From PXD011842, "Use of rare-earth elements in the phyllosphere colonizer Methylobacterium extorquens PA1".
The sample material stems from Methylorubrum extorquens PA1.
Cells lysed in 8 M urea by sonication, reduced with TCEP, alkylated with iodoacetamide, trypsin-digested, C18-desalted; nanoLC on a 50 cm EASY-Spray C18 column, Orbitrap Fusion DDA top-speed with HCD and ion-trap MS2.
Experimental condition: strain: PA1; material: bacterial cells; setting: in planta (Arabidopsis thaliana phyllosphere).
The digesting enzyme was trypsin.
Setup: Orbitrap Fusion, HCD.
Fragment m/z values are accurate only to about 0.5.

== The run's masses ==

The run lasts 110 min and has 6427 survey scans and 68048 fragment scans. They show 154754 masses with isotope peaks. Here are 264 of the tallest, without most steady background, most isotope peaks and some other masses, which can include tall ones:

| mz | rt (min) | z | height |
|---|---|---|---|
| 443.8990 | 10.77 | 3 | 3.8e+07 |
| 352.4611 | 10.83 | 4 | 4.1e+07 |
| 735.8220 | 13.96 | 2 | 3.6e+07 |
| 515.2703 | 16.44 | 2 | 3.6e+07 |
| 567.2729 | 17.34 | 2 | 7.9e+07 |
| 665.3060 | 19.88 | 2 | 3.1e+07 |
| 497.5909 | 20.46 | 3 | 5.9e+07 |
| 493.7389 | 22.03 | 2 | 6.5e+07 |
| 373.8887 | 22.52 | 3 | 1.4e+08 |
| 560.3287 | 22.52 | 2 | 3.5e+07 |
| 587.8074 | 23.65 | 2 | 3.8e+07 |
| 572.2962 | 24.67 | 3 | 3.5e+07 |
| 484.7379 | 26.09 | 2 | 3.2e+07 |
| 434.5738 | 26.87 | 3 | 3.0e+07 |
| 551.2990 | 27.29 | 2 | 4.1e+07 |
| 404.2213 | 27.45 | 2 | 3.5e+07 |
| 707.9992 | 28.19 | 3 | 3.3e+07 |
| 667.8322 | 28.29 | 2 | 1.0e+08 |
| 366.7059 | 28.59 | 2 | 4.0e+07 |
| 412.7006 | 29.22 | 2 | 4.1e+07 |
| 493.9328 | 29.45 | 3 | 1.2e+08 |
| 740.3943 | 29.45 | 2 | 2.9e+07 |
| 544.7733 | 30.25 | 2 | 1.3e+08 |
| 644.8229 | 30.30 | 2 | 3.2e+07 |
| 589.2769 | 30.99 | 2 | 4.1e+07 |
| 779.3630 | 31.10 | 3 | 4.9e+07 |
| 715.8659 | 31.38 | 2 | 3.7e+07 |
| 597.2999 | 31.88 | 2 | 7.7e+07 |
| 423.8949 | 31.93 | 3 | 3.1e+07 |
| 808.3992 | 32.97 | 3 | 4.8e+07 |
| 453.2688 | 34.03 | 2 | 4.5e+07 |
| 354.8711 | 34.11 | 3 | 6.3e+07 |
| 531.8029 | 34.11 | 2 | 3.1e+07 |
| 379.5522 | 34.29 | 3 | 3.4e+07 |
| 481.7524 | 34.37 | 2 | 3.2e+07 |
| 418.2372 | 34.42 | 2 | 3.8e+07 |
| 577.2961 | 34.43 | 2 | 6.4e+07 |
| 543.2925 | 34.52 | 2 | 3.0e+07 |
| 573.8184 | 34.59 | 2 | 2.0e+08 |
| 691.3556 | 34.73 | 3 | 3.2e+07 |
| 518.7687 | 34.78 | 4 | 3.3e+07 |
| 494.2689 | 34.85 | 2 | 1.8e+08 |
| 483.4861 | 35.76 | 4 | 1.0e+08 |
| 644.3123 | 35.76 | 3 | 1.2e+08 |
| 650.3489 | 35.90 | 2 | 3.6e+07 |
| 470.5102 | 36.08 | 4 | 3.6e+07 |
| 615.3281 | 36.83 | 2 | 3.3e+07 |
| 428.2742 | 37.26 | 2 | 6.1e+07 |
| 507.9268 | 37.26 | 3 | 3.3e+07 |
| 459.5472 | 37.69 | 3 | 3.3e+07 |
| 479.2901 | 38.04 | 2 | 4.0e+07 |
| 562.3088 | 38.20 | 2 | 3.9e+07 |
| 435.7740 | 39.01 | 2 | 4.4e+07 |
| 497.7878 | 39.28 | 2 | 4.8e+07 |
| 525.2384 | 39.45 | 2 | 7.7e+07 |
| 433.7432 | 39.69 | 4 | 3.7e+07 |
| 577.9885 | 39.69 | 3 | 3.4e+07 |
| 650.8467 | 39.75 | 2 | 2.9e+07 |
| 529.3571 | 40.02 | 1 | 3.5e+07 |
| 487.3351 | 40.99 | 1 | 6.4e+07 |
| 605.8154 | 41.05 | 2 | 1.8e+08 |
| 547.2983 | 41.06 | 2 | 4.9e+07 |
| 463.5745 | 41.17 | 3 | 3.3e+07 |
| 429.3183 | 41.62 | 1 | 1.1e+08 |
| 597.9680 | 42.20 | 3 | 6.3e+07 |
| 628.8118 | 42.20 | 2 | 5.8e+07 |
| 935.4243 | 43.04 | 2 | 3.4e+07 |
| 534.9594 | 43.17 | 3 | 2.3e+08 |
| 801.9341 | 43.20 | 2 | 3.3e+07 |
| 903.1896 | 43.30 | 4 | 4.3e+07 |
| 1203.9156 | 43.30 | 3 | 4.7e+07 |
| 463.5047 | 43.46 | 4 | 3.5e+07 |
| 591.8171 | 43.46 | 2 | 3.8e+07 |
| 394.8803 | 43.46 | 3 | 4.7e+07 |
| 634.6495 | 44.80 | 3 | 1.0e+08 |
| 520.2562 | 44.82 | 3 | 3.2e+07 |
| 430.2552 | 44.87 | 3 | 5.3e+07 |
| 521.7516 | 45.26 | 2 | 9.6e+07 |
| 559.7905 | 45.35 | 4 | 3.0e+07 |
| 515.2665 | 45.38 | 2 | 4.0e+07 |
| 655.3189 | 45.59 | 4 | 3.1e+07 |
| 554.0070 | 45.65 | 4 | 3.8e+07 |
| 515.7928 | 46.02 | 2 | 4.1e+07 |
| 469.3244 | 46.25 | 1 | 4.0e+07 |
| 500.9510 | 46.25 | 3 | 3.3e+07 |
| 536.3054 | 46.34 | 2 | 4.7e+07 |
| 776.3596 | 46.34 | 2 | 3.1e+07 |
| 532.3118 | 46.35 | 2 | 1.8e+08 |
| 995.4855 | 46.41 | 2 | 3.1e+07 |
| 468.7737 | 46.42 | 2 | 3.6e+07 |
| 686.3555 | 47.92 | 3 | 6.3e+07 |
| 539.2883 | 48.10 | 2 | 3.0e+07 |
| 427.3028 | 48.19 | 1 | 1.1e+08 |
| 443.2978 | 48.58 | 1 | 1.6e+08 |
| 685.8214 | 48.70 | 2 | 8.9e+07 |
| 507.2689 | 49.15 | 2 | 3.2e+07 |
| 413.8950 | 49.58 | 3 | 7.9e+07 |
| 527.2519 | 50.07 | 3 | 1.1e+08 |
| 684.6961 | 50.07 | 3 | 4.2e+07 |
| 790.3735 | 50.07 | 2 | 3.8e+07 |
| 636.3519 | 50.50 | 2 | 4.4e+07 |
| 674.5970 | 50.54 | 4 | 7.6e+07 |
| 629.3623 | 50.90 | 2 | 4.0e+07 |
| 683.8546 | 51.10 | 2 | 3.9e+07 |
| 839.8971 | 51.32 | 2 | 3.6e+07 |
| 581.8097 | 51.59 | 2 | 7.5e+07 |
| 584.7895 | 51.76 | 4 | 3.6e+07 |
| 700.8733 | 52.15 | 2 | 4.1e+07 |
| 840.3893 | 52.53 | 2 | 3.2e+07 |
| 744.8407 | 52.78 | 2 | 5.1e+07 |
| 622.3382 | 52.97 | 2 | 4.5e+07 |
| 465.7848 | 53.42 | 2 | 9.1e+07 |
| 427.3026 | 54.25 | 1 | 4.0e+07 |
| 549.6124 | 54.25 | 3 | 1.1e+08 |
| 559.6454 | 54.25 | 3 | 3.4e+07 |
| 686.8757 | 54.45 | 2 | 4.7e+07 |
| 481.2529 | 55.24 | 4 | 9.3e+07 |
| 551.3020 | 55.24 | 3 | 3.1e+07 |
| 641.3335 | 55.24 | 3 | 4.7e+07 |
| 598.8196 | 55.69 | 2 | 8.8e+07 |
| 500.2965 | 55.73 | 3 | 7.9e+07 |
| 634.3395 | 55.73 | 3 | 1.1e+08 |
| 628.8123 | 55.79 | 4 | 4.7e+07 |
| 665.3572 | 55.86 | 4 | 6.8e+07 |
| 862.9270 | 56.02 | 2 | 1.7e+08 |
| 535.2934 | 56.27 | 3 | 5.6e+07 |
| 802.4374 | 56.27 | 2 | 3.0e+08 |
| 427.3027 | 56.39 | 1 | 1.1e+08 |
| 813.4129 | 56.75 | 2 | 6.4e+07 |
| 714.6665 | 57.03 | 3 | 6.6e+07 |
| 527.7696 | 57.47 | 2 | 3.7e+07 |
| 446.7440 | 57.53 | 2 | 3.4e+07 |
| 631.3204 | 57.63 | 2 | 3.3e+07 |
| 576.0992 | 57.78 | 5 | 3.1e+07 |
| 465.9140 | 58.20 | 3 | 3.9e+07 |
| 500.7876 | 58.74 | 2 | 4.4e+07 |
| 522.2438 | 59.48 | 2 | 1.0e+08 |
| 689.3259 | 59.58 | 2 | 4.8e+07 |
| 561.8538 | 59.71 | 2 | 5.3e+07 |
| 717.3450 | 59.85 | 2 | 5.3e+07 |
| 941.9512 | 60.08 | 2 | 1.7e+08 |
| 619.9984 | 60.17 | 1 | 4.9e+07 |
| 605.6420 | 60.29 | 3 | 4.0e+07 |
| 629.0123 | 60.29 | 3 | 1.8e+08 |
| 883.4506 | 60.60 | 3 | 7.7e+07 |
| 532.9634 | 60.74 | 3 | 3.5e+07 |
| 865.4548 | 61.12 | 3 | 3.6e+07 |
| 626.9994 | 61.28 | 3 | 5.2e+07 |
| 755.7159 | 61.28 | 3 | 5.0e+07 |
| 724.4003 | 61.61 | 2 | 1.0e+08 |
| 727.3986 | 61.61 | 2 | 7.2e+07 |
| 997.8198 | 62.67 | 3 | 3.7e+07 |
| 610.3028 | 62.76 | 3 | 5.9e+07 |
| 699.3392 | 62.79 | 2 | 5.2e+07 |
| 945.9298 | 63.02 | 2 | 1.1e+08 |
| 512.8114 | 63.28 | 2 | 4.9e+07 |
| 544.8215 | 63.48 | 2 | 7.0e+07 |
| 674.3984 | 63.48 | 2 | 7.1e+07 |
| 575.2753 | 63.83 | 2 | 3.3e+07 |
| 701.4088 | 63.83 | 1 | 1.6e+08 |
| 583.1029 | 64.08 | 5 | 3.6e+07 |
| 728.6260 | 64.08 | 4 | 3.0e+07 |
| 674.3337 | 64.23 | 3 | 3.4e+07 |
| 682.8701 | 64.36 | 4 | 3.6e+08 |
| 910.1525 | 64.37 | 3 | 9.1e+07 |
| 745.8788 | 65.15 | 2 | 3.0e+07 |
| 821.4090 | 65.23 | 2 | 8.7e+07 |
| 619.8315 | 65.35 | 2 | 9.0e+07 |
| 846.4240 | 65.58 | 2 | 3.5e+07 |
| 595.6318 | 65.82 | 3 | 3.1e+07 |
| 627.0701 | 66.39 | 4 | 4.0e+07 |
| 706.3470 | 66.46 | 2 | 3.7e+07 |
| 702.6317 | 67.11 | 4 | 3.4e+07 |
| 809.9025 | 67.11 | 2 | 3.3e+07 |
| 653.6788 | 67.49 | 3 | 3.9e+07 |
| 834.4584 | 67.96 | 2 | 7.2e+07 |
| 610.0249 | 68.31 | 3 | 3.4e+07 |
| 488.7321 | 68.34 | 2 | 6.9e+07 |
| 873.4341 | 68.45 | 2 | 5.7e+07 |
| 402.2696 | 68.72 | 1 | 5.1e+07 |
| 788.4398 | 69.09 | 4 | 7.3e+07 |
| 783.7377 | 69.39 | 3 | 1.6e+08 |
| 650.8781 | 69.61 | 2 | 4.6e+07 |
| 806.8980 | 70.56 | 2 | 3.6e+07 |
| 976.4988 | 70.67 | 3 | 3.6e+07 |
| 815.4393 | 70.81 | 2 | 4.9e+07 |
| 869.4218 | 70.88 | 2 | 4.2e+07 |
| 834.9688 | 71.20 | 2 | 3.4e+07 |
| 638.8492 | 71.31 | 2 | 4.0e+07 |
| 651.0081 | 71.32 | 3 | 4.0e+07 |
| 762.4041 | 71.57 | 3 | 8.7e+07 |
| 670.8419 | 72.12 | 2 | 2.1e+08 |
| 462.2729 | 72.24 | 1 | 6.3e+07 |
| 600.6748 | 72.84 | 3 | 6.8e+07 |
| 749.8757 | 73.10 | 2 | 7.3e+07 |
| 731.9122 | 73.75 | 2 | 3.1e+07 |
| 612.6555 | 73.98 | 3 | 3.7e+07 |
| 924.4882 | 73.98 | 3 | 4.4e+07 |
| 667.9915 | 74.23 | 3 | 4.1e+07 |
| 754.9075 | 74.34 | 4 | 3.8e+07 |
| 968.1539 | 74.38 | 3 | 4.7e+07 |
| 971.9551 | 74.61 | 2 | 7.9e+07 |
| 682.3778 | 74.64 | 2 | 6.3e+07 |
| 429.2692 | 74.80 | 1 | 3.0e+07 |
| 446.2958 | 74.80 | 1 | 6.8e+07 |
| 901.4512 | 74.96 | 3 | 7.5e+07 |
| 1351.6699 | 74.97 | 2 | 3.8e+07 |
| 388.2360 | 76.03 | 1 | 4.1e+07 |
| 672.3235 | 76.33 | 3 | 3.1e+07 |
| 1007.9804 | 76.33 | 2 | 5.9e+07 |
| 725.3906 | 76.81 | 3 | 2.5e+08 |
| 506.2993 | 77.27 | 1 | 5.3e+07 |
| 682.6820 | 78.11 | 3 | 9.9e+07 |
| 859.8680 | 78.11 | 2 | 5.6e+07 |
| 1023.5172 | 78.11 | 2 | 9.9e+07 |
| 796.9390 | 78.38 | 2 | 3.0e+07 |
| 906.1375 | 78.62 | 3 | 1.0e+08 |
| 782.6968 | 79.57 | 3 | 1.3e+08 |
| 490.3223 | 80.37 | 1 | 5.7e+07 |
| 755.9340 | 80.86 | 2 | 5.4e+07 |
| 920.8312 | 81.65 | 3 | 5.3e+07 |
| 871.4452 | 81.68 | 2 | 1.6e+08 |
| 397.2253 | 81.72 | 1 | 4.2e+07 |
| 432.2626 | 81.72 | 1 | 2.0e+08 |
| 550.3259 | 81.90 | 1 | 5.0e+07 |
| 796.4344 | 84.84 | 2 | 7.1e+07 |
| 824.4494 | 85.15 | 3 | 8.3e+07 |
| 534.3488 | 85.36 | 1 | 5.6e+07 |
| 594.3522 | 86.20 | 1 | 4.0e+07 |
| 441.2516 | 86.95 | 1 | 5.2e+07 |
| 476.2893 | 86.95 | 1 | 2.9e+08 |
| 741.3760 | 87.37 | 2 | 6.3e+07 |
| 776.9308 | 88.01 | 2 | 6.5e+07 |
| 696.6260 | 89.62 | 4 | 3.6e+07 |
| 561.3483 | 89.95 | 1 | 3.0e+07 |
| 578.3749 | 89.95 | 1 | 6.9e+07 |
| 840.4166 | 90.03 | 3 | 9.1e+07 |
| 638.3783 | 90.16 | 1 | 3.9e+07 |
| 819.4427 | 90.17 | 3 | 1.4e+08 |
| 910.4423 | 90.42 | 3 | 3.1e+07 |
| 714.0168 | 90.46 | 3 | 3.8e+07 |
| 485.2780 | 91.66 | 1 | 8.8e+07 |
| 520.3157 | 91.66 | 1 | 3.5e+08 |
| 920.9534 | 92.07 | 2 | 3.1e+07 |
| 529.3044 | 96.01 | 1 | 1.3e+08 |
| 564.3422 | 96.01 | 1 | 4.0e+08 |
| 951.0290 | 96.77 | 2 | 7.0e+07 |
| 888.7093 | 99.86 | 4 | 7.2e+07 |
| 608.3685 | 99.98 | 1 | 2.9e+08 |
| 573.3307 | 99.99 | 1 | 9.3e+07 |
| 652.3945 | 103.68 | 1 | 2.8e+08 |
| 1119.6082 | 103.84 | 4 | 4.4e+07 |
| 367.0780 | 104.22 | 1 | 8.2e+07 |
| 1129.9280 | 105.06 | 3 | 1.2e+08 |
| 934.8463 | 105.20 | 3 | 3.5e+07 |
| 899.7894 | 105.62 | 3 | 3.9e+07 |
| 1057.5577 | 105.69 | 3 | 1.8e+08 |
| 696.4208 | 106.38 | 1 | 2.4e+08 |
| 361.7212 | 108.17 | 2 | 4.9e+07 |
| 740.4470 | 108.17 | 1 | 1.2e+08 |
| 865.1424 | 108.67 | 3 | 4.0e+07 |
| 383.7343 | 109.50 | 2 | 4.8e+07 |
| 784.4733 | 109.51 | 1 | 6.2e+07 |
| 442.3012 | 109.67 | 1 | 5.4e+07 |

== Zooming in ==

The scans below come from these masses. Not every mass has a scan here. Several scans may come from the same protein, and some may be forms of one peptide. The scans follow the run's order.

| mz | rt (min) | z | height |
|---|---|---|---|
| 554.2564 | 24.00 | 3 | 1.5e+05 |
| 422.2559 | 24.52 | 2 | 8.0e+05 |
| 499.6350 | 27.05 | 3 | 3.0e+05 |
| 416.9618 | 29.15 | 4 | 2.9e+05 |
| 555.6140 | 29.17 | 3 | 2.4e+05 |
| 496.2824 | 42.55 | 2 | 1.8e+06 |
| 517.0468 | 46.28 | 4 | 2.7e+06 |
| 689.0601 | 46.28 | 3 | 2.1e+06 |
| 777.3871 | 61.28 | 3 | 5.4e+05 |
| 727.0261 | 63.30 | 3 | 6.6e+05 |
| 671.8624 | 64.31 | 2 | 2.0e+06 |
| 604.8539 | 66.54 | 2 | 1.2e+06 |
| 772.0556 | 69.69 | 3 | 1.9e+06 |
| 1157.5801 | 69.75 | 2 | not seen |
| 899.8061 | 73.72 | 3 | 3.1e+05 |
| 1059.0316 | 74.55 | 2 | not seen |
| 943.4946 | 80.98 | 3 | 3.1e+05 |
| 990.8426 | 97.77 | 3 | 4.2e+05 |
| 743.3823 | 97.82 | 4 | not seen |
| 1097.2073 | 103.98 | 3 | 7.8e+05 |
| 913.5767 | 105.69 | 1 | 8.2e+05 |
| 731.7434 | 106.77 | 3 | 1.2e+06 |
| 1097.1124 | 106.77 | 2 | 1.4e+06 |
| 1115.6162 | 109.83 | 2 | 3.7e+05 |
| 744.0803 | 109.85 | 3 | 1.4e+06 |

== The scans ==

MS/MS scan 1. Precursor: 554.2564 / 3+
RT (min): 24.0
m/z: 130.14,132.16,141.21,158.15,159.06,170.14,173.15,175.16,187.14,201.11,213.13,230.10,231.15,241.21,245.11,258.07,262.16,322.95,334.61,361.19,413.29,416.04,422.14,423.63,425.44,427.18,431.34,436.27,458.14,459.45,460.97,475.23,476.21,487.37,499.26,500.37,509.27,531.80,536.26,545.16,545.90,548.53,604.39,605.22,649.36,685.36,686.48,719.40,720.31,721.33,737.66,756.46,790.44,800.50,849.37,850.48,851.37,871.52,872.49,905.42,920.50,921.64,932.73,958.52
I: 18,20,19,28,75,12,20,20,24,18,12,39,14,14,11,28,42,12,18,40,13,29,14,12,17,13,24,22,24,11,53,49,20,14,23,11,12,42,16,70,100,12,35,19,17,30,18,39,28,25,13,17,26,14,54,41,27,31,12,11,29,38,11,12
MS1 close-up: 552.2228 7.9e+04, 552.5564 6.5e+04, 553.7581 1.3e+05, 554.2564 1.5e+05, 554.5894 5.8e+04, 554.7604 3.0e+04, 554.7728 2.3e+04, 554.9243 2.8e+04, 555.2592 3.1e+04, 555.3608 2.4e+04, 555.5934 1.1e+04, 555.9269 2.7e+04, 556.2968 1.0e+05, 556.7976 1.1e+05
Interpreted peaks: {"y1+": 175.16, "y2+": 262.16, "y3+": 361.19, "y4+": 475.23, "y5+": 604.39, "y6+": 719.40, "y7+": 790.44, "y8+": 905.42, "y10++": 545.90, "b2+": 187.14, "b6+": 685.36, "b7+": 756.46, "b8+": 871.52, "b8++": 436.27, "y1-NH3+": 158.15, "y9-H2O+": 958.52, "a2+": 159.06, "prec-H2O+++": 548.53, "y4+ iso1": 476.21, "b6+ iso1": 686.48, "b8+ iso1": 872.49}
Matches:
- ADDRLNADADENVSR (99%)
From: Addiction module toxin RelE (Mchl_1781, B7KUD9, Methylorubrum extorquens)

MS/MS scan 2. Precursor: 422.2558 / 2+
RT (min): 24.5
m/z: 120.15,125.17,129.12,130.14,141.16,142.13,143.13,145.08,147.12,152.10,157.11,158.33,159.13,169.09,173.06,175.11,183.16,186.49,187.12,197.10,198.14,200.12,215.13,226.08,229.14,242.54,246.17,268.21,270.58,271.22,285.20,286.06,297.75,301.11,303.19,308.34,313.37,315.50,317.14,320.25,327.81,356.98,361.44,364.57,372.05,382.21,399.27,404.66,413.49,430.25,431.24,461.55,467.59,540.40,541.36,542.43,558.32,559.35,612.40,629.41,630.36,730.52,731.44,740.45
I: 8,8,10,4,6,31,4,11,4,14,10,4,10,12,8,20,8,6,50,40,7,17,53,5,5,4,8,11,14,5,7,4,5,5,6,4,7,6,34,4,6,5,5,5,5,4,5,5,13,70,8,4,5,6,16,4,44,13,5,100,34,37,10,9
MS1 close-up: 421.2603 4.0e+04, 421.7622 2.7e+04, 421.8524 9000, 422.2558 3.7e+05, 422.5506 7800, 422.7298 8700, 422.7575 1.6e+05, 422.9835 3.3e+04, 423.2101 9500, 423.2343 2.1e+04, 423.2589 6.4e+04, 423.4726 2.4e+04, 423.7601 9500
Interpreted peaks: {"y1+": 175.11, "y2+": 246.17, "y3+": 317.14, "y4+": 430.25, "y5+": 558.32, "y6+": 629.41, "y7+": 730.52, "b2+": 215.13, "y1-H2O+": 157.11, "y2-NH3+": 229.14, "y5-NH3+": 541.36, "y6-NH3+": 612.40, "b2-H2O+": 197.10, "b3-H2O+": 268.21, "a2+": 187.12, "prec-H2O++": 413.49, "y4+ iso1": 431.24, "y5-NH3+ iso1": 542.43, "y5+ iso1": 559.35, "y6+ iso1": 630.36, "y7+ iso1": 731.44}
Matches:
- LTAQIAAR (99%)
From: EcsC family protein (BK022_13005, A0A1S1P4W4, Methylorubrum extorquens)

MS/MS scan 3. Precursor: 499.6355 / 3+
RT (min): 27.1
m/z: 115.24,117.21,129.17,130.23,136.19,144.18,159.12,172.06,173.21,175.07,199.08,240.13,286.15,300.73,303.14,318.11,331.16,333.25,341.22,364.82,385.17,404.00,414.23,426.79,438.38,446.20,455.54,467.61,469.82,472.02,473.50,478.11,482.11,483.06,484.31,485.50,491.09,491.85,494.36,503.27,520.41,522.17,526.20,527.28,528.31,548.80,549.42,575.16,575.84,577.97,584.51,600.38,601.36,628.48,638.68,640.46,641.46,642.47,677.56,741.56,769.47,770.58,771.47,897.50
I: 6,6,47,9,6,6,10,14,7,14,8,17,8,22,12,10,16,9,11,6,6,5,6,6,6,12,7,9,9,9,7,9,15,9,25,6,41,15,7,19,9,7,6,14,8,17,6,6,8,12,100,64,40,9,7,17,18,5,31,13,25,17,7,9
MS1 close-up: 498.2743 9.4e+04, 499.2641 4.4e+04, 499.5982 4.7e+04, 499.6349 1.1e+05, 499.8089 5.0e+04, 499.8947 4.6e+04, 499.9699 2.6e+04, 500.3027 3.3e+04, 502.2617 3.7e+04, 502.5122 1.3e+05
Interpreted peaks: {"y1+": 175.07, "y3+": 333.25, "y4+": 446.20, "y5+": 503.27, "y6+": 600.38, "y6++": 300.73, "y7++": 364.82, "b5+": 527.28, "b6+": 640.46, "b7+": 769.47, "b8+": 897.50, "a1+": 129.17}
Matches:
- RAVTVLEKPGLASR (99%)
From: EcsC family protein (BK022_13005, A0A1S1P4W4, Methylorubrum extorquens)

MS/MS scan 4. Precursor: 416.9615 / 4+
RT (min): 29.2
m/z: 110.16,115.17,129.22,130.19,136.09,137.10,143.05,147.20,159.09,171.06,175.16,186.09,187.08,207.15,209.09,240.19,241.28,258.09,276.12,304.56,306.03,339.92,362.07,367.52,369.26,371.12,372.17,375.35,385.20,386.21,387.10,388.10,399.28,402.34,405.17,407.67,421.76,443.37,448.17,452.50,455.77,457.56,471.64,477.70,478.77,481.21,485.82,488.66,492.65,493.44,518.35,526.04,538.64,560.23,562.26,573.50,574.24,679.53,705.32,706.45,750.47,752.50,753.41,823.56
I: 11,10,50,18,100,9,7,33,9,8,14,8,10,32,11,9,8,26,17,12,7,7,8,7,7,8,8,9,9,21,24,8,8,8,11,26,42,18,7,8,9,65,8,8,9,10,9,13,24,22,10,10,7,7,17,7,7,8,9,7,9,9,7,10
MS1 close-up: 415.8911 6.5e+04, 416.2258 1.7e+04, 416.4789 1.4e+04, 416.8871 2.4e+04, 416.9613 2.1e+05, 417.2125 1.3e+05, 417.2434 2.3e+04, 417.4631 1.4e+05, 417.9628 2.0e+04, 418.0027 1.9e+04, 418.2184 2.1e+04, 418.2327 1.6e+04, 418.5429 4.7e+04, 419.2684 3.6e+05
Interpreted peaks: {"y1+": 147.20, "y2+": 276.12, "y3+": 405.17, "y4+": 518.35, "y6+": 752.50, "y7+": 823.56, "y8++": 481.21, "b7+": 705.32, "b8++": 421.76, "b9++": 457.56, "b10++": 492.65, "b11++": 574.24, "y1-H2O+": 129.22, "y2-H2O+": 258.09, "y3-H2O+": 387.10, "a2+": 207.15, "H immonium": 110.16, "Y immonium": 136.09}
Matches:
- AYGKDAVHAAYLEEK (99%)
From: EcsC family protein (BK022_13005, A0A1S1P4W4, Methylorubrum extorquens)

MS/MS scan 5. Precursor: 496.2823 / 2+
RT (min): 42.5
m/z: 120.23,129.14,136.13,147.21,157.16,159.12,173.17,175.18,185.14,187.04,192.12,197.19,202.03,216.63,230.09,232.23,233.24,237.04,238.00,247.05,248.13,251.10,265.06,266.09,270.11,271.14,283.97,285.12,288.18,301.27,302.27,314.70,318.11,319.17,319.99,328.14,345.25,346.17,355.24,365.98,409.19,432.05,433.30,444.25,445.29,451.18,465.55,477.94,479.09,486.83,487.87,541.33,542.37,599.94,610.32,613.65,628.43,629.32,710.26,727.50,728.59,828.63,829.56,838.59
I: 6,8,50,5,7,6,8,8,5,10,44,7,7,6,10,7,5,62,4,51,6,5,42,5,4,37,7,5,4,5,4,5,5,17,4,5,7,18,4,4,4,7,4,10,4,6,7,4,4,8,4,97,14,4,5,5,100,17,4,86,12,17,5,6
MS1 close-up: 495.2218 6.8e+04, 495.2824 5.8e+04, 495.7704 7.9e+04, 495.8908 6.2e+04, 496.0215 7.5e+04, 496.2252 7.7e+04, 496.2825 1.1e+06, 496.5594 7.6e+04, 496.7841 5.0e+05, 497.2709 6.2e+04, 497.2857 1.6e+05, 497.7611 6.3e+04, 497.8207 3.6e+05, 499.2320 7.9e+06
Interpreted peaks: {"y1+": 175.18, "y2+": 232.23, "y3+": 345.25, "y4+": 444.25, "y5+": 541.33, "y5++": 271.14, "y6+": 628.43, "y7+": 727.50, "y8+": 828.63, "b2+": 265.06, "b4+": 451.18, "y1-H2O+": 157.16, "y6-H2O+": 610.32, "b2-H2O+": 247.05, "b3-H2O+": 346.17, "b4-H2O+": 433.30, "a2+": 237.04, "y4+ iso1": 445.29, "y5+ iso1": 542.37, "y7+ iso1": 728.59, "y8+ iso1": 829.56}
Matches:
- YTVSPVIGR (99%)
From: Alpha/beta hydrolase (KEC54_00270, A0AAX3WH99, Methylorubrum extorquens)

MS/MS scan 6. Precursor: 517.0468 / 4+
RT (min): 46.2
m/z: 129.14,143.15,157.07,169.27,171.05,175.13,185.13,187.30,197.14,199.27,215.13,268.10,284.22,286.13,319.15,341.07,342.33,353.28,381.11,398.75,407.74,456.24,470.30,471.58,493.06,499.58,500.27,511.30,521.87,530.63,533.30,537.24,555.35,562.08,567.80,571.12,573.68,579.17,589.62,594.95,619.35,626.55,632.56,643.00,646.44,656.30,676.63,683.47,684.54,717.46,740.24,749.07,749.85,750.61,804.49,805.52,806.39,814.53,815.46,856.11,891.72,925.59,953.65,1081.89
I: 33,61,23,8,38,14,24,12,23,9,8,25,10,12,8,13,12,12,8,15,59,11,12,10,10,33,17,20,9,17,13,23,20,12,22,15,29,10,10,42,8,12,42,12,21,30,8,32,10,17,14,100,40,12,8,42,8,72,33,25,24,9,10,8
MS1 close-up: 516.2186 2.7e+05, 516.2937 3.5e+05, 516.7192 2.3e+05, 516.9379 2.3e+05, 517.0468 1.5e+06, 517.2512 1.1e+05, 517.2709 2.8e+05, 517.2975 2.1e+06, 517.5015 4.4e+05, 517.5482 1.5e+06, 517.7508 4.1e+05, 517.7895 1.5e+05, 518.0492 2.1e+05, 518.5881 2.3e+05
Interpreted peaks: {"y1+": 175.13, "y6+": 646.44, "y7+": 717.46, "y8+": 814.53, "y8++": 407.74, "y11++": 579.17, "y12++": 643.00, "y14++": 749.07, "y15++": 805.52, "y16++": 856.11, "y17++": 891.72, "y17+++": 594.95, "y18+++": 632.56, "y19+++": 656.30, "b2+": 171.05, "b3+": 284.22, "b5+": 456.24, "b12++": 626.55, "y4-H2O+": 470.30, "y9-NH3+": 925.59, "a2+": 143.15, "y8+ iso1": 815.46}
Matches:
- VALATLPDKDVKPAGTALER (99%)
From: EcsC family protein (BK022_13005, A0A1S1P4W4, Methylorubrum extorquens)

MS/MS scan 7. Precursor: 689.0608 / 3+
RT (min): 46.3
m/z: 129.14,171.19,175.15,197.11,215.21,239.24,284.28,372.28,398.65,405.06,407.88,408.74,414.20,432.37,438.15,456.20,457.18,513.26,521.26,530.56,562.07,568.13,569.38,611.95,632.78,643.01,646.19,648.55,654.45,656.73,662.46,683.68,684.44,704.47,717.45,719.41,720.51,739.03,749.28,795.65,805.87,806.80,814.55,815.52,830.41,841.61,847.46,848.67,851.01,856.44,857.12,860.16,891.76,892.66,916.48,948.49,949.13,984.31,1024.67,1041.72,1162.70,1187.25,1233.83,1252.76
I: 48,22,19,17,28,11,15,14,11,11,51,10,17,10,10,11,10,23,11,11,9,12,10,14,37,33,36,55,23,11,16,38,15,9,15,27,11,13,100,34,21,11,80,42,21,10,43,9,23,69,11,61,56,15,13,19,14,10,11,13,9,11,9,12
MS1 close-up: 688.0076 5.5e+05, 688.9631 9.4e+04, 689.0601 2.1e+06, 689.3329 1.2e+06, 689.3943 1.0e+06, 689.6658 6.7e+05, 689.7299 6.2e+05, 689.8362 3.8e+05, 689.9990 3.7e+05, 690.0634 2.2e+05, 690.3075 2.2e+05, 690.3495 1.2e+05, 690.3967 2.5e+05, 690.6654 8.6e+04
The same neutral mass as scan 6, in a different charge state and at about the same time. The peaks in common include scan 6's y8+, y8++, y12++, y14++, y15++, y16++, y17++ and y18+++.
Interpreted peaks: {"y1+": 175.15, "y6+": 646.19, "y7+": 717.45, "y8+": 814.55, "y8++": 407.88, "y10+": 1041.72, "y10++": 521.26, "y12++": 643.01, "y14++": 749.28, "y15++": 805.87, "y16++": 856.44, "y17++": 891.76, "y18++": 948.49, "y18+++": 632.78, "b2+": 171.19, "b3+": 284.28, "b5+": 456.20, "b10+": 1024.67, "b15++": 739.03, "b7-H2O+": 648.55, "y8+ iso1": 815.52}
Matches:
- VALATLPDKDVKPAGTALER (99%)
From: EcsC family protein (BK022_13005, A0A1S1P4W4, Methylorubrum extorquens)

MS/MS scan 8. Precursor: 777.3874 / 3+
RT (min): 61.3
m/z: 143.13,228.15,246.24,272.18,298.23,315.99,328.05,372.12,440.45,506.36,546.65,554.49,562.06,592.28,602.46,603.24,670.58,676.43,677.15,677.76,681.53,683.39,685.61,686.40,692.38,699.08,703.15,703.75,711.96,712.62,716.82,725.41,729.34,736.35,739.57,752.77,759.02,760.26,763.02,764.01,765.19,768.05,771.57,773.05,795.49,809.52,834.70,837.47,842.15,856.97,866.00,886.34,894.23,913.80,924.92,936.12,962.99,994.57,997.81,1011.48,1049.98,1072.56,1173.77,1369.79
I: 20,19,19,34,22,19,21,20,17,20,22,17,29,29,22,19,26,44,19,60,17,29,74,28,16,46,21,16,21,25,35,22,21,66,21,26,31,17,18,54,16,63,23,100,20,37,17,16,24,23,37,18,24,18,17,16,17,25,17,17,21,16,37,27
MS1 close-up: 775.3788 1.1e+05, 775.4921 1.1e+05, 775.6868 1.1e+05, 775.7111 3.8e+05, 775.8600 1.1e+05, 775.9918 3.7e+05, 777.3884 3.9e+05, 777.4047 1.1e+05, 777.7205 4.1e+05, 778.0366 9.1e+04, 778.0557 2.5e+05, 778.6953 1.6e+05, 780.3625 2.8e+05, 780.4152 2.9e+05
Interpreted peaks: {"y8+": 1072.56, "y9+": 1173.77, "y11+": 1369.79, "y11++": 685.61, "y12++": 736.35, "y13++": 809.52, "y14++": 866.00, "y17++": 994.57, "b2+": 143.13, "y11-H2O++": 676.43, "b14-H2O++": 670.58, "prec-H2O+++": 771.57}
Matches:
- AAAEDAALM[Oxidation]TPVTVELQQHYR (90%)
From: Alpha/beta hydrolase (KEC54_00270, A0AAX3WH99, Methylorubrum extorquens)

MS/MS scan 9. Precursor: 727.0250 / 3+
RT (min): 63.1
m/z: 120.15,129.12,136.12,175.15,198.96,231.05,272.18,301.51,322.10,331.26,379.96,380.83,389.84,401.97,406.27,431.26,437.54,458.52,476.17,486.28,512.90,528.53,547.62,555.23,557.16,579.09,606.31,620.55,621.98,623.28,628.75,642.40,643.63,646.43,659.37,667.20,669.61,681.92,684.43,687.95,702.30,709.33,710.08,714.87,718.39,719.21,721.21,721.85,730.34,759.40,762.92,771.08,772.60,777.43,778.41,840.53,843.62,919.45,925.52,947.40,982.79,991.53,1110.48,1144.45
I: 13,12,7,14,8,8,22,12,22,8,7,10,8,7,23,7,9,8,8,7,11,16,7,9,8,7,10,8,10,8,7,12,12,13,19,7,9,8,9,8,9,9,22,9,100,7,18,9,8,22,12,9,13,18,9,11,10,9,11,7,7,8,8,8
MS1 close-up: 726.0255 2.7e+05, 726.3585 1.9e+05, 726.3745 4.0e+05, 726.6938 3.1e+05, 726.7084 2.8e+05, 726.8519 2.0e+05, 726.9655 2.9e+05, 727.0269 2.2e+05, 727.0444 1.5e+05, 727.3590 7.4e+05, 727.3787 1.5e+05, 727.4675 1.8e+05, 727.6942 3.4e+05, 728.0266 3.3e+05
Interpreted peaks: {"y1+": 175.15, "y3+": 331.26, "y6+": 646.43, "y18+++": 684.43, "b8++": 486.28, "b11++": 628.75, "b10-NH3+": 1110.48, "y10++ or b10-H2O++": 555.23, "y13++ or b12++": 702.30, "b6-H2O+ or y7-H2O+": 759.40, "y7+ or b6+": 777.43, "prec-H2O+++": 721.21, "F immonium": 120.15, "Y immonium": 136.12}
Matches:
- EAEQRYPPVGQFMTVDGVR (90%)
From: Alpha/beta hydrolase (KEC54_00270, A0AAX3WH99, Methylorubrum extorquens)

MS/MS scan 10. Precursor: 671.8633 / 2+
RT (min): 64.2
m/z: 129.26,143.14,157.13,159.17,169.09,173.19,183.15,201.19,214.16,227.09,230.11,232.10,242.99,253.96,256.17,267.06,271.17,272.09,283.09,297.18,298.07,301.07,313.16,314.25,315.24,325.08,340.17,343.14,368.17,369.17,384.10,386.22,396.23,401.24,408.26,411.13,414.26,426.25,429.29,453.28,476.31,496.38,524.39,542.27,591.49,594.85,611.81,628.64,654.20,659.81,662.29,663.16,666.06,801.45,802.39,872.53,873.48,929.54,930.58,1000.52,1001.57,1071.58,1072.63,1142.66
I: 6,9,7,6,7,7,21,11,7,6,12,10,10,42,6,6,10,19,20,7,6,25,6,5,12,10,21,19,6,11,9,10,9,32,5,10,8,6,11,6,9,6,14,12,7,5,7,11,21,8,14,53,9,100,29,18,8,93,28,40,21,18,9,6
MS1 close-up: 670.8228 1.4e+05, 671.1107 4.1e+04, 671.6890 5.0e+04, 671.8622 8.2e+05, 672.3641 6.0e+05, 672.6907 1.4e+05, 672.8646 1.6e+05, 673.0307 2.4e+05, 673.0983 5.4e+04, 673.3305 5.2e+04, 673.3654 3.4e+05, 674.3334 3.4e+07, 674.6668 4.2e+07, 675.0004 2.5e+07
Interpreted peaks: {"y2+": 232.10, "y4+": 476.31, "y5+": 591.49, "y7+": 801.45, "y7++": 401.24, "y8+": 872.53, "y9+": 929.54, "y10+": 1000.52, "y11+": 1071.58, "y12+": 1142.66, "b2+": 201.19, "b3+": 272.09, "b4+": 343.14, "b5+": 414.26, "b7+": 542.27, "y1-H2O+": 157.13, "y2-H2O+": 214.16, "b2-H2O+": 183.15, "b5-H2O+": 396.23, "b6-H2O+": 453.28, "b7-H2O+": 524.39, "a2+": 173.19, "a4+": 315.24, "a5+": 386.22, "prec-H2O++": 663.16, "y7+ iso1": 802.39, "y8+ iso1": 873.48, "y9+ iso1": 930.58, "y10+ iso1": 1001.57, "y11+ iso1": 1072.63}
Matches:
- LSAAAGAPLDMIGR (99%)
From: EcsC family protein (BK022_13005, A0A1S1P4W4, Methylorubrum extorquens)

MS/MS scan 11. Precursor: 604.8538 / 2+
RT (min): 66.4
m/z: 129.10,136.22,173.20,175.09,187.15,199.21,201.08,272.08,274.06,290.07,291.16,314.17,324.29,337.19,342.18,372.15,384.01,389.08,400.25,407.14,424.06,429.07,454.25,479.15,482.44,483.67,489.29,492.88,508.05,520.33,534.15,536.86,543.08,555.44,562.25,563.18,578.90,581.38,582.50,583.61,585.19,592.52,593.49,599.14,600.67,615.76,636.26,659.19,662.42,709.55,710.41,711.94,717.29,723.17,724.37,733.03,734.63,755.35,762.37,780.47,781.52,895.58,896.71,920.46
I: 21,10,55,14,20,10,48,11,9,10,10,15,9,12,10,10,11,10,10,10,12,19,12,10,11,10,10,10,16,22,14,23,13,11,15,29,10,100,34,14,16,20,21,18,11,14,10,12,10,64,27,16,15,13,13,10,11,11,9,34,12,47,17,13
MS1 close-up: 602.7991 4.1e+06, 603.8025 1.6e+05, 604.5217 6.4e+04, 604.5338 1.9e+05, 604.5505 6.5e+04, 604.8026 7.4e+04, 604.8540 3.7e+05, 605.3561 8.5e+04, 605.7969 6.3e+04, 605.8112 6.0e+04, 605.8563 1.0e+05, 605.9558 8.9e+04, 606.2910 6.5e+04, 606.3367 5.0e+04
Interpreted peaks: {"y1+": 175.09, "y2+": 274.06, "y5+": 581.38, "y7+": 709.55, "y8+": 780.47, "y9+": 895.58, "b2+": 201.08, "b3+": 314.17, "a2+": 173.20, "y5+ iso1": 582.50, "y7+ iso1": 710.41, "y8+ iso1": 781.52, "y9+ iso1": 896.71}
Matches:
- SLLDAGAPPLVR (99%)
From: EcsC family protein (BK022_13005, A0A1S1P4W4, Methylorubrum extorquens)

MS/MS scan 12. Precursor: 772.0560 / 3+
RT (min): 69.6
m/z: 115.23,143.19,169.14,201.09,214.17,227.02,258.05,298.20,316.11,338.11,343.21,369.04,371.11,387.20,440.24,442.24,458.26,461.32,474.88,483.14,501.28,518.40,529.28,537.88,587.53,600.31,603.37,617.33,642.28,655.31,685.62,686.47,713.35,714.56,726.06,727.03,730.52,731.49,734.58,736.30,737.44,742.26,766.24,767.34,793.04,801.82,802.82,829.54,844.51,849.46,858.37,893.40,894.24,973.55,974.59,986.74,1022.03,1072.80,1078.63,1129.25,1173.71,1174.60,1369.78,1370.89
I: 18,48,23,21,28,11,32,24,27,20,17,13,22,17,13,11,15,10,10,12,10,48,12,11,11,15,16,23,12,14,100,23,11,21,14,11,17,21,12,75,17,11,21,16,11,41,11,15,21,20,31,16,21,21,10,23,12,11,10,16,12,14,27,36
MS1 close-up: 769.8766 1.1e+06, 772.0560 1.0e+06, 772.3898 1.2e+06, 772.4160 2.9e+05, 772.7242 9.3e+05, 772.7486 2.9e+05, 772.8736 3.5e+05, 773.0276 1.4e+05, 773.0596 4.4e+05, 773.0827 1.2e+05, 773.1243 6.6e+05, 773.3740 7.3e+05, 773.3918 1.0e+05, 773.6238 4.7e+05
Against scan 8, this peptide measures about 15.99 Da lighter. The peaks in common include that scan's b2+, y9+, y11+ and y11++. Shifted by that mass, divided by the ion's charge: scan 8's y13++ to 801.82, y14++ to 858.37, y17++ to 986.74.
Interpreted peaks: {"y2+": 338.11, "y4+": 603.37, "y5+": 731.49, "y6+": 844.51, "y7+": 973.55, "y9+": 1173.71, "y9++": 587.53, "y11+": 1369.78, "y11++": 685.62, "y13++": 801.82, "y14++": 858.37, "y15++": 893.40, "y17++": 986.74, "b2+": 143.19, "b3+": 214.17, "b4+": 343.21, "b5+": 458.26, "b6+": 529.28, "b7+": 600.31, "b5-H2O+": 440.24, "a2+": 115.23, "a6+": 501.28, "b8+ or y5-H2O+": 713.35, "y12++ or b15++": 736.30, "prec-H2O+++": 766.24, "y7+ iso1": 974.59}
Matches:
- AAAEDAALMTPVTVELQQHYR (99%)
From: Alpha/beta hydrolase (KEC54_00270, A0AAX3WH99, Methylorubrum extorquens)

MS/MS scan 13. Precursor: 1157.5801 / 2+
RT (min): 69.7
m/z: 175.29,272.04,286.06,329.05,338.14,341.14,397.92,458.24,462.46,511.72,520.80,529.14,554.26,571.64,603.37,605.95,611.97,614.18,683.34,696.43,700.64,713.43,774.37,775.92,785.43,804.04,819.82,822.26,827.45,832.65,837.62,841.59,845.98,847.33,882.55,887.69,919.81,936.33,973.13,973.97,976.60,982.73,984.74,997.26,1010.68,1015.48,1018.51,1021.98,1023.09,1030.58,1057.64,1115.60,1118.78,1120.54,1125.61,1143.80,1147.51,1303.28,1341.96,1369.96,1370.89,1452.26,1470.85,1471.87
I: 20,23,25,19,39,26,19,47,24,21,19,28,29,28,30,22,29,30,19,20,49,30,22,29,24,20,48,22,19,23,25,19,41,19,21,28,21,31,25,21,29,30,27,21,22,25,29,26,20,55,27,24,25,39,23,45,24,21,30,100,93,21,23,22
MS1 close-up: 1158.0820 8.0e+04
Same neutral mass as scan 12, in a different charge state and at about the same time. The peaks in common include that scan's b5+, b6+, y2+, y4+ and y11+.
Interpreted peaks: {"y1+": 175.29, "y2+": 338.14, "y4+": 603.37, "y11+": 1369.96, "b5+": 458.24, "b6+": 529.14, "b8+": 713.43, "y6-NH3+ or b9-NH3+": 827.45, "y12+ or b15+": 1470.85, "y11+ iso1": 1370.89}
Matches:
- AAAEDAALMTPVTVELQQHYR (90%)
From: Alpha/beta hydrolase (KEC54_00270, A0AAX3WH99, Methylorubrum extorquens)

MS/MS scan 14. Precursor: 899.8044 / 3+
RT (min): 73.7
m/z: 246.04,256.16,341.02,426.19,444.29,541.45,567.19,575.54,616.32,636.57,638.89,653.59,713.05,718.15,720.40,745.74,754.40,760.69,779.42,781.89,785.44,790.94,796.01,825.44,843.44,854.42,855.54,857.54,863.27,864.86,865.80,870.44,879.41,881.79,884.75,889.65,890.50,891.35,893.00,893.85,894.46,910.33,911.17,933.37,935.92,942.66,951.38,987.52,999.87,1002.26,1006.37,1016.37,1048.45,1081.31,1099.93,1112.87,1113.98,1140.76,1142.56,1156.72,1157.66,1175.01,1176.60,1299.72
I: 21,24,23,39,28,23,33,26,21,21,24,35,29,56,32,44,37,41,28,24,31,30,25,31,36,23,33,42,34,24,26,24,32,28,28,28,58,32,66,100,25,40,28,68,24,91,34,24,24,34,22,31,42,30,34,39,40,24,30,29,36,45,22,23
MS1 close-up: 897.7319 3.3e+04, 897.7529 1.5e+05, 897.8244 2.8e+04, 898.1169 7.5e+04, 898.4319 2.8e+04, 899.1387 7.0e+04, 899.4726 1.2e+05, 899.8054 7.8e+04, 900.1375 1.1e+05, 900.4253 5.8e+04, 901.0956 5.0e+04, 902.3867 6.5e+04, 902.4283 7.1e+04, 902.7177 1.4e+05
Interpreted peaks: no ion series assigned
Matches: not identified

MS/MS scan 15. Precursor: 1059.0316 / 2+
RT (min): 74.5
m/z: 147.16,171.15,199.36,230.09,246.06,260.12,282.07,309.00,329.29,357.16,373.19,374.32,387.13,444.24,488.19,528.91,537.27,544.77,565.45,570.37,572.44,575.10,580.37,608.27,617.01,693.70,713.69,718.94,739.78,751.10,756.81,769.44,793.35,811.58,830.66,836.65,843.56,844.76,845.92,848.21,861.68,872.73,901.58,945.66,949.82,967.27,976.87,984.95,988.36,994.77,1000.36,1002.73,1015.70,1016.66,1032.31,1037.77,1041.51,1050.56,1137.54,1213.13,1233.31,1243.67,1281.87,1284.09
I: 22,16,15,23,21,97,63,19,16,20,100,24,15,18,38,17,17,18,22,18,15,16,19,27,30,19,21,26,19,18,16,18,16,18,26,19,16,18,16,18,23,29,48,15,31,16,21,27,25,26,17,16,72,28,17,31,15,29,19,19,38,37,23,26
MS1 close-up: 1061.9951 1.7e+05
Interpreted peaks: {"y1+": 147.16, "y8+": 830.66, "y9+": 901.58, "y10+": 1015.70, "y12+": 1243.67, "b2+ or y2+": 260.12, "y3+ or b3+": 373.19, "y4+ or a4+": 444.24, "y10+ iso1": 1016.66}
Matches:
- VC[Carbamidomethyl]IVDSAEDLNANSANALLK (90%)
From: DNA polymerase III subunit delta (KEC54_23495, A0AAX3WCV5, Methylorubrum extorquens)

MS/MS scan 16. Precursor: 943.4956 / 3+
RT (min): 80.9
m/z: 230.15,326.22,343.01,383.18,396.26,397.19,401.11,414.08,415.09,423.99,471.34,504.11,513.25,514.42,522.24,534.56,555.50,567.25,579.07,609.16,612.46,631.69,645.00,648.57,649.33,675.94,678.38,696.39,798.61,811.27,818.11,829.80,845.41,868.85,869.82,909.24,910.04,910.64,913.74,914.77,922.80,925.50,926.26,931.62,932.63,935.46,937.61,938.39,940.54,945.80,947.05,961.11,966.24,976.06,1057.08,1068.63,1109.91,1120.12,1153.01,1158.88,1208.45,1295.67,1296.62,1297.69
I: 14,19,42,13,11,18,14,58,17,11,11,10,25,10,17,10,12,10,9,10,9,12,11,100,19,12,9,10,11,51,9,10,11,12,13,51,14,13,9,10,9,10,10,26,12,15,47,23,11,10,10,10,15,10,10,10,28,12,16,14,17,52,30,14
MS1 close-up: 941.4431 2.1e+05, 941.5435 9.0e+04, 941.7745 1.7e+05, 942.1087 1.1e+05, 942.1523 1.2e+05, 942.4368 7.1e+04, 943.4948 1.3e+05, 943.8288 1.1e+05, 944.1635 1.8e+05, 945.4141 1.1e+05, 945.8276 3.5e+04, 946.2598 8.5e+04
Interpreted peaks: {"y7+": 845.41, "y12+": 1295.67, "y12++": 648.57, "y15++": 811.27, "y17++": 909.24, "y22++": 1158.88, "b2+": 230.15, "b3+": 343.01, "b4+": 414.08, "b5+": 513.25, "b6+": 612.46, "y3-H2O+": 401.11, "b4-H2O+": 396.26, "b4-NH3+": 397.19, "y23++ or b12+": 1208.45, "prec-H2O+++": 937.61, "b4+ iso1": 415.09, "b5+ iso1": 514.42, "y12+ iso1": 1296.62}
Matches:
- NDLAVVGETLPVPIDPPAGKPLSEEDR (90%)
From: EcsC family protein (BK022_13005, A0A1S1P4W4, Methylorubrum extorquens)

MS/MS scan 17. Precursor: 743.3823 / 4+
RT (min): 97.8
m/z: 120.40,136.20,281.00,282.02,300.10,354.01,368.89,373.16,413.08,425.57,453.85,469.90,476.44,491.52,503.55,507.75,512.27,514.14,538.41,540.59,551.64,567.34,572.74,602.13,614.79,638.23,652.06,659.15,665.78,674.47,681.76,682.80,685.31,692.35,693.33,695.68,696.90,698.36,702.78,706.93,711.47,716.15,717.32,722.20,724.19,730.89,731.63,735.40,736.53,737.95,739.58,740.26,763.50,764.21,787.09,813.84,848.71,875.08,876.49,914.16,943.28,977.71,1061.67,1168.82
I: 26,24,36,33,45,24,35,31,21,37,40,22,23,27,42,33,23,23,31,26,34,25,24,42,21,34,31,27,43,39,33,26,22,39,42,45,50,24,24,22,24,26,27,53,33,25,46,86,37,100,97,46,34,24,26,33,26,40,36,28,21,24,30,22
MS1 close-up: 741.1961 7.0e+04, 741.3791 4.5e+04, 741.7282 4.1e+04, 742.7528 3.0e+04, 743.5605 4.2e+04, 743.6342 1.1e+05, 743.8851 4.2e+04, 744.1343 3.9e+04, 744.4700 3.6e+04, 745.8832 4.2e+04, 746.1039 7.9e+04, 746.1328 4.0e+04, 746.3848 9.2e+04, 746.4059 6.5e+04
Interpreted peaks: {"y6+": 739.58, "y7+": 876.49, "y13++": 763.50, "y15++": 848.71, "y19+++": 665.78, "y21++": 1061.67, "b6+": 540.59, "b11+": 977.71, "F immonium": 120.40}
Matches:
- VAAQAVPVIGALGGAAVNAAFMDHFQSMAR (90%)
From: EcsC family protein (BK022_13005, A0A1S1P4W4, Methylorubrum extorquens)

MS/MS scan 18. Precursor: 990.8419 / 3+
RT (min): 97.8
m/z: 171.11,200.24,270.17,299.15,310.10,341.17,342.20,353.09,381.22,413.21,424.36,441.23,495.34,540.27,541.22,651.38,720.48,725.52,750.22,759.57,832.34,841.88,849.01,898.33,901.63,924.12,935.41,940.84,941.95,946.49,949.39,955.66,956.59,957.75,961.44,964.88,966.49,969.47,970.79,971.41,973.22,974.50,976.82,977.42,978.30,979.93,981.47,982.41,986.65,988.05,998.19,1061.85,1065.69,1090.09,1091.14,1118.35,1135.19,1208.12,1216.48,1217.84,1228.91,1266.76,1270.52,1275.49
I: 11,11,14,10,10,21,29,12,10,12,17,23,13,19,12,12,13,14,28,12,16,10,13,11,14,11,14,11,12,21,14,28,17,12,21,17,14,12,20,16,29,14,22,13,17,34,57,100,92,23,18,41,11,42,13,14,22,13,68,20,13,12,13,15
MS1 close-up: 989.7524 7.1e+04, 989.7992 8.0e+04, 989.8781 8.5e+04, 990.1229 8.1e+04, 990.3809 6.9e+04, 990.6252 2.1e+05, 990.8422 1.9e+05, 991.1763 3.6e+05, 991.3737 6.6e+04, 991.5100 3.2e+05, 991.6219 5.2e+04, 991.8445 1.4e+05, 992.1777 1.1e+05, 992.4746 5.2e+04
Same neutral mass as scan 17, in a different charge state and at about the same time. Shared peaks include that scan's b6+, b11+ and y21++.
Interpreted peaks: {"y18++": 940.84, "y21++": 1061.85, "y22++": 1118.35, "y24++": 1216.48, "b2+": 171.11, "b5+": 441.23, "b6+": 540.27, "b11+": 977.42, "y8-NH3+": 974.50, "b4-NH3+": 353.09, "b22-H2O++": 981.47}
Matches:
- VAAQAVPVIGALGGAAVNAAFMDHFQSMAR (90%)
From: EcsC family protein (BK022_13005, A0A1S1P4W4, Methylorubrum extorquens)

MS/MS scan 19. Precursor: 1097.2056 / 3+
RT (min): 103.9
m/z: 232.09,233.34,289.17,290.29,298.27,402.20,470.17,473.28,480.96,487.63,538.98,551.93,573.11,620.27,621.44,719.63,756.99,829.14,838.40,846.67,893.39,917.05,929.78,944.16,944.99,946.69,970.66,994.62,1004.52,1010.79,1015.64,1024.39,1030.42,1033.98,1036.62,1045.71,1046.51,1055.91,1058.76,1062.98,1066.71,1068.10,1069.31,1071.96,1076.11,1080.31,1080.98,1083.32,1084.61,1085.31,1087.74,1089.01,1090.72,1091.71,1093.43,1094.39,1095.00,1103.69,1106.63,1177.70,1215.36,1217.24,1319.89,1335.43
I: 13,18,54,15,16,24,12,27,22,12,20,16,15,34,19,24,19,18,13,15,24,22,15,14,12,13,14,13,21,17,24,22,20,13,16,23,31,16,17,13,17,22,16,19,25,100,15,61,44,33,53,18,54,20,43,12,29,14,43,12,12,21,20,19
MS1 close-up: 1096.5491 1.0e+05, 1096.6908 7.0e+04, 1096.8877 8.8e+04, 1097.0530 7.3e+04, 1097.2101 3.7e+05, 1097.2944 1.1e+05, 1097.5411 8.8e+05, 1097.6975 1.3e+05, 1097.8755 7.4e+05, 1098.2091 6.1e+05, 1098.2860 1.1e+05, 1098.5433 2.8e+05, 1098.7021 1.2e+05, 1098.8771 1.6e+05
Interpreted peaks: {"y2+": 232.09, "y3+": 289.17, "y4+": 402.20, "y5+": 473.28, "y6+": 620.27, "y9+": 946.69, "y10+": 1106.63, "y11+": 1177.70, "y16++": 838.40}
Matches:
- SIAEIAREEGEDLSDPESALAC[Carbamidomethyl]VQVFALGGR (90%)
From: EcsC family protein (BK022_13005, A0A1S1P4W4, Methylorubrum extorquens)

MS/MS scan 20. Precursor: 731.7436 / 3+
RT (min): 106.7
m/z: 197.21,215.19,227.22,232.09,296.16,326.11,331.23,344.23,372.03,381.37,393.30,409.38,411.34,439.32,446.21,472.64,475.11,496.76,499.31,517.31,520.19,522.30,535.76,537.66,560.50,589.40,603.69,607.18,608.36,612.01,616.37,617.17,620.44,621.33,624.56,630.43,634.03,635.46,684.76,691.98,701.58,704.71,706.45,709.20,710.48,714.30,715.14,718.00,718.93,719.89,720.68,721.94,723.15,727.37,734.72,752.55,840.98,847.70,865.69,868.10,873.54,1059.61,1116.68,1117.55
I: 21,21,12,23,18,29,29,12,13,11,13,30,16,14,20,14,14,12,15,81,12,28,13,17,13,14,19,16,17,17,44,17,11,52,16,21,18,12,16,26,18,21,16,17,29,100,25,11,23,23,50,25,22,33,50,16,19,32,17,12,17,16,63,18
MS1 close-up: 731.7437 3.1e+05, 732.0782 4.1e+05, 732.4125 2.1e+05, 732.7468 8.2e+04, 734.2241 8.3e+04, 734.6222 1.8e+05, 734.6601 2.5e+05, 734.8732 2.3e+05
Interpreted peaks: {"y2+": 232.09, "y3+": 331.23, "y4+": 446.21, "y5+": 517.31, "y6+": 630.43, "y8+": 873.54, "y10+": 1059.61, "y11+": 1116.68, "y12++": 608.36, "b3+": 344.23, "b7+": 752.55, "b12++": 603.69, "y5-H2O+": 499.31, "b4-H2O+": 439.32, "b6-H2O+": 635.46, "a2+ or y2-NH3+": 215.19, "b17-H2O++ or b8+": 865.69, "y11+ iso1": 1117.55}
Matches:
- ELTLPVVIIVGADDQIADVGR (99%)
From: a variant or close relative of Alpha/beta hydrolase (KEC54_00270, A0AAX3WH99, Methylorubrum extorquens)

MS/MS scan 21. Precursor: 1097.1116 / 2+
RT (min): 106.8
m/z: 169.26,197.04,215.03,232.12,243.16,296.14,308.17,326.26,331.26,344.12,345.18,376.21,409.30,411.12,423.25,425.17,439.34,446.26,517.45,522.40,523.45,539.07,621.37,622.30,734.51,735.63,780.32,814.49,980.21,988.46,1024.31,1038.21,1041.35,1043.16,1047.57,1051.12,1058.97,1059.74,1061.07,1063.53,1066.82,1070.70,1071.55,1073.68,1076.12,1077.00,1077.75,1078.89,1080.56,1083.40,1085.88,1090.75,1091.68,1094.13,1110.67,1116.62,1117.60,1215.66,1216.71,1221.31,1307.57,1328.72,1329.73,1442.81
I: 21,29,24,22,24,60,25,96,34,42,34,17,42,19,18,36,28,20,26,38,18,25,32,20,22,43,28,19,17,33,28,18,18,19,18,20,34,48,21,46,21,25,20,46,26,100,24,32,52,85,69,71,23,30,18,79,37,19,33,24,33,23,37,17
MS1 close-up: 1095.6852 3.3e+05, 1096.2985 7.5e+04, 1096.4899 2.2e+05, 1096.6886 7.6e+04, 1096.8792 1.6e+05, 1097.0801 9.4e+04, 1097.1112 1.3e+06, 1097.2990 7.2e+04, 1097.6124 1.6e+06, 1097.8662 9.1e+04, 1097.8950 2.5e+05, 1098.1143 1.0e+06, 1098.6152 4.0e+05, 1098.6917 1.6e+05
The same neutral mass as scan 20, at another charge and at about the same time. Shared peaks include scan 20's b3+, y2+, y3+, y4+, y5+, y10+ and y11+.
Interpreted peaks: {"y2+": 232.12, "y3+": 331.26, "y4+": 446.26, "y5+": 517.45, "y9+": 988.46, "y10+": 1059.74, "y11+": 1116.62, "y12+": 1215.66, "y13+": 1328.72, "b2+": 243.16, "b3+": 344.12, "b10+": 1077.75, "b3-H2O+": 326.26, "b4-H2O+": 439.34, "b7-H2O+": 734.51, "a2+ or y2-NH3+": 215.03, "y11+ iso1": 1117.60}
Matches:
- ELTLPVVIIVGADDQIADVGR (99%)
From: a variant or close relative of Alpha/beta hydrolase (KEC54_00270, A0AAX3WH99, Methylorubrum extorquens)

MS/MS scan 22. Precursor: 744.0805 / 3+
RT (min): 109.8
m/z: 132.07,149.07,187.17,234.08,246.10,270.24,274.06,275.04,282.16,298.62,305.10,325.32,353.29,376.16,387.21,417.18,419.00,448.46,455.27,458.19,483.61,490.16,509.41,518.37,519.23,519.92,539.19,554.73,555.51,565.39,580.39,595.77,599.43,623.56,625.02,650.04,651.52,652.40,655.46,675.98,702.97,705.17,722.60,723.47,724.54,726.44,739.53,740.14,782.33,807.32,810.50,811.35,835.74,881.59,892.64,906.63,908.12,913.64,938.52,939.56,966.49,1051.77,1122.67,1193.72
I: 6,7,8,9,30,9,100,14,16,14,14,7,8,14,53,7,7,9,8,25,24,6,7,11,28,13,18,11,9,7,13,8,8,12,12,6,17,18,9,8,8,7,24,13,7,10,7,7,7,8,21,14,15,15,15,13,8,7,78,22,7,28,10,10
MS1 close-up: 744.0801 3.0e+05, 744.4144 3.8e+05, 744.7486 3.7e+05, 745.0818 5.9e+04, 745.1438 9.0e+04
Interpreted peaks: {"y2+": 234.08, "y3+": 305.10, "y4+": 376.16, "y5+": 539.19, "y5++": 270.24, "y6+": 652.40, "y8+": 810.50, "y9+": 881.59, "y10+": 938.52, "y11+": 1051.77, "y12+": 1122.67, "y13+": 1193.72, "b2+": 274.06, "b3+": 387.21, "b4+": 458.19, "b7+": 739.53, "b9++": 448.46, "b10+": 966.49, "b12++": 554.73, "y21-H2O++": 913.64, "a2+": 246.10, "y8+ iso1": 811.35, "y10+ iso1": 939.56}
Matches:
- SWLAPALVGAAAALGASALYAASK (99%)
From: Alpha/beta hydrolase (KEC54_00270, A0AAX3WH99, Methylorubrum extorquens)

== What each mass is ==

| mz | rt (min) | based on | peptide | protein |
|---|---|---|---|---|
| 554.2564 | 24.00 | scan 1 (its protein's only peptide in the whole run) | ADDRLNADADENVSR | Addiction module toxin RelE (B7KUD9) (rests on one peptide) |
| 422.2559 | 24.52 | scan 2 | LTAQIAAR | EcsC family protein (A0A1S1P4W4) |
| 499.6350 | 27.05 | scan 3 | RAVTVLEKPGLASR | EcsC family protein (A0A1S1P4W4) |
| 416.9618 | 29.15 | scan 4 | AYGKDAVHAAYLEEK | EcsC family protein (A0A1S1P4W4) |
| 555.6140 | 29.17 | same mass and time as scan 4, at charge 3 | AYGKDAVHAAYLEEK | EcsC family protein (A0A1S1P4W4) |
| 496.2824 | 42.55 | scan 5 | YTVSPVIGR | Alpha/beta hydrolase (A0AAX3WH99) |
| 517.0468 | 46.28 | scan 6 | VALATLPDKDVKPAGTALER | EcsC family protein (A0A1S1P4W4) |
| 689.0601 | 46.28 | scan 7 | VALATLPDKDVKPAGTALER | EcsC family protein (A0A1S1P4W4) |
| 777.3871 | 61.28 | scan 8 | AAAEDAALM[Oxidation]TPVTVELQQHYR | Alpha/beta hydrolase (A0AAX3WH99) |
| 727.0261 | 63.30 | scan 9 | EAEQRYPPVGQFMTVDGVR | Alpha/beta hydrolase (A0AAX3WH99) |
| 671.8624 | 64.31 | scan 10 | LSAAAGAPLDMIGR | EcsC family protein (A0A1S1P4W4) |
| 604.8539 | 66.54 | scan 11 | SLLDAGAPPLVR | EcsC family protein (A0A1S1P4W4) |
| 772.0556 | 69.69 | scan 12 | AAAEDAALMTPVTVELQQHYR | Alpha/beta hydrolase (A0AAX3WH99) |
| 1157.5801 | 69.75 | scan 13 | AAAEDAALMTPVTVELQQHYR | Alpha/beta hydrolase (A0AAX3WH99) |
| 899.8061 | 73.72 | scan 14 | unknown | - |
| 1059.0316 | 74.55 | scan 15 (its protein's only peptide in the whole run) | VC[Carbamidomethyl]IVDSAEDLNANSANALLK | DNA polymerase III subunit delta (A0AAX3WCV5) (rests on one peptide) |
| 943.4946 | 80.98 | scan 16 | NDLAVVGETLPVPIDPPAGKPLSEEDR | EcsC family protein (A0A1S1P4W4) |
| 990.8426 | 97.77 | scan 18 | VAAQAVPVIGALGGAAVNAAFMDHFQSMAR | EcsC family protein (A0A1S1P4W4) |
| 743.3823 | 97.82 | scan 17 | VAAQAVPVIGALGGAAVNAAFMDHFQSMAR | EcsC family protein (A0A1S1P4W4) |
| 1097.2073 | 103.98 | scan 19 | SIAEIAREEGEDLSDPESALAC[Carbamidomethyl]VQVFALGGR | EcsC family protein (A0A1S1P4W4) |
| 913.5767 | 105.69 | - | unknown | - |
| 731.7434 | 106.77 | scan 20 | ELTLPVVIIVGADDQIADVGR | a variant or close relative of Alpha/beta hydrolase (A0AAX3WH99) |
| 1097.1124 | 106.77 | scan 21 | ELTLPVVIIVGADDQIADVGR | a variant or close relative of Alpha/beta hydrolase (A0AAX3WH99) |
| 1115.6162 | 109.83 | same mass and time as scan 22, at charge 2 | SWLAPALVGAAAALGASALYAASK | Alpha/beta hydrolase (A0AAX3WH99) |
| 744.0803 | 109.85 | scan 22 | SWLAPALVGAAAALGASALYAASK | Alpha/beta hydrolase (A0AAX3WH99) |

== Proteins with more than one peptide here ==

- Scans 2, 3, 4, 6, 7, 10, 11, 16, 17, 18 and 19: 9 peptides of EcsC family protein (BK022_13005, A0A1S1P4W4, Methylorubrum extorquens). These scans cover residues 2-28, 33-60, 84-103, 156-186, 220-239, 248-277 and 288-302 of its 308 residues.
- Scans 5, 8, 9, 12, 13, 20, 21 and 22: 5 peptides of Alpha/beta hydrolase (KEC54_00270, A0AAX3WH99, Methylorubrum extorquens) or of its close relatives.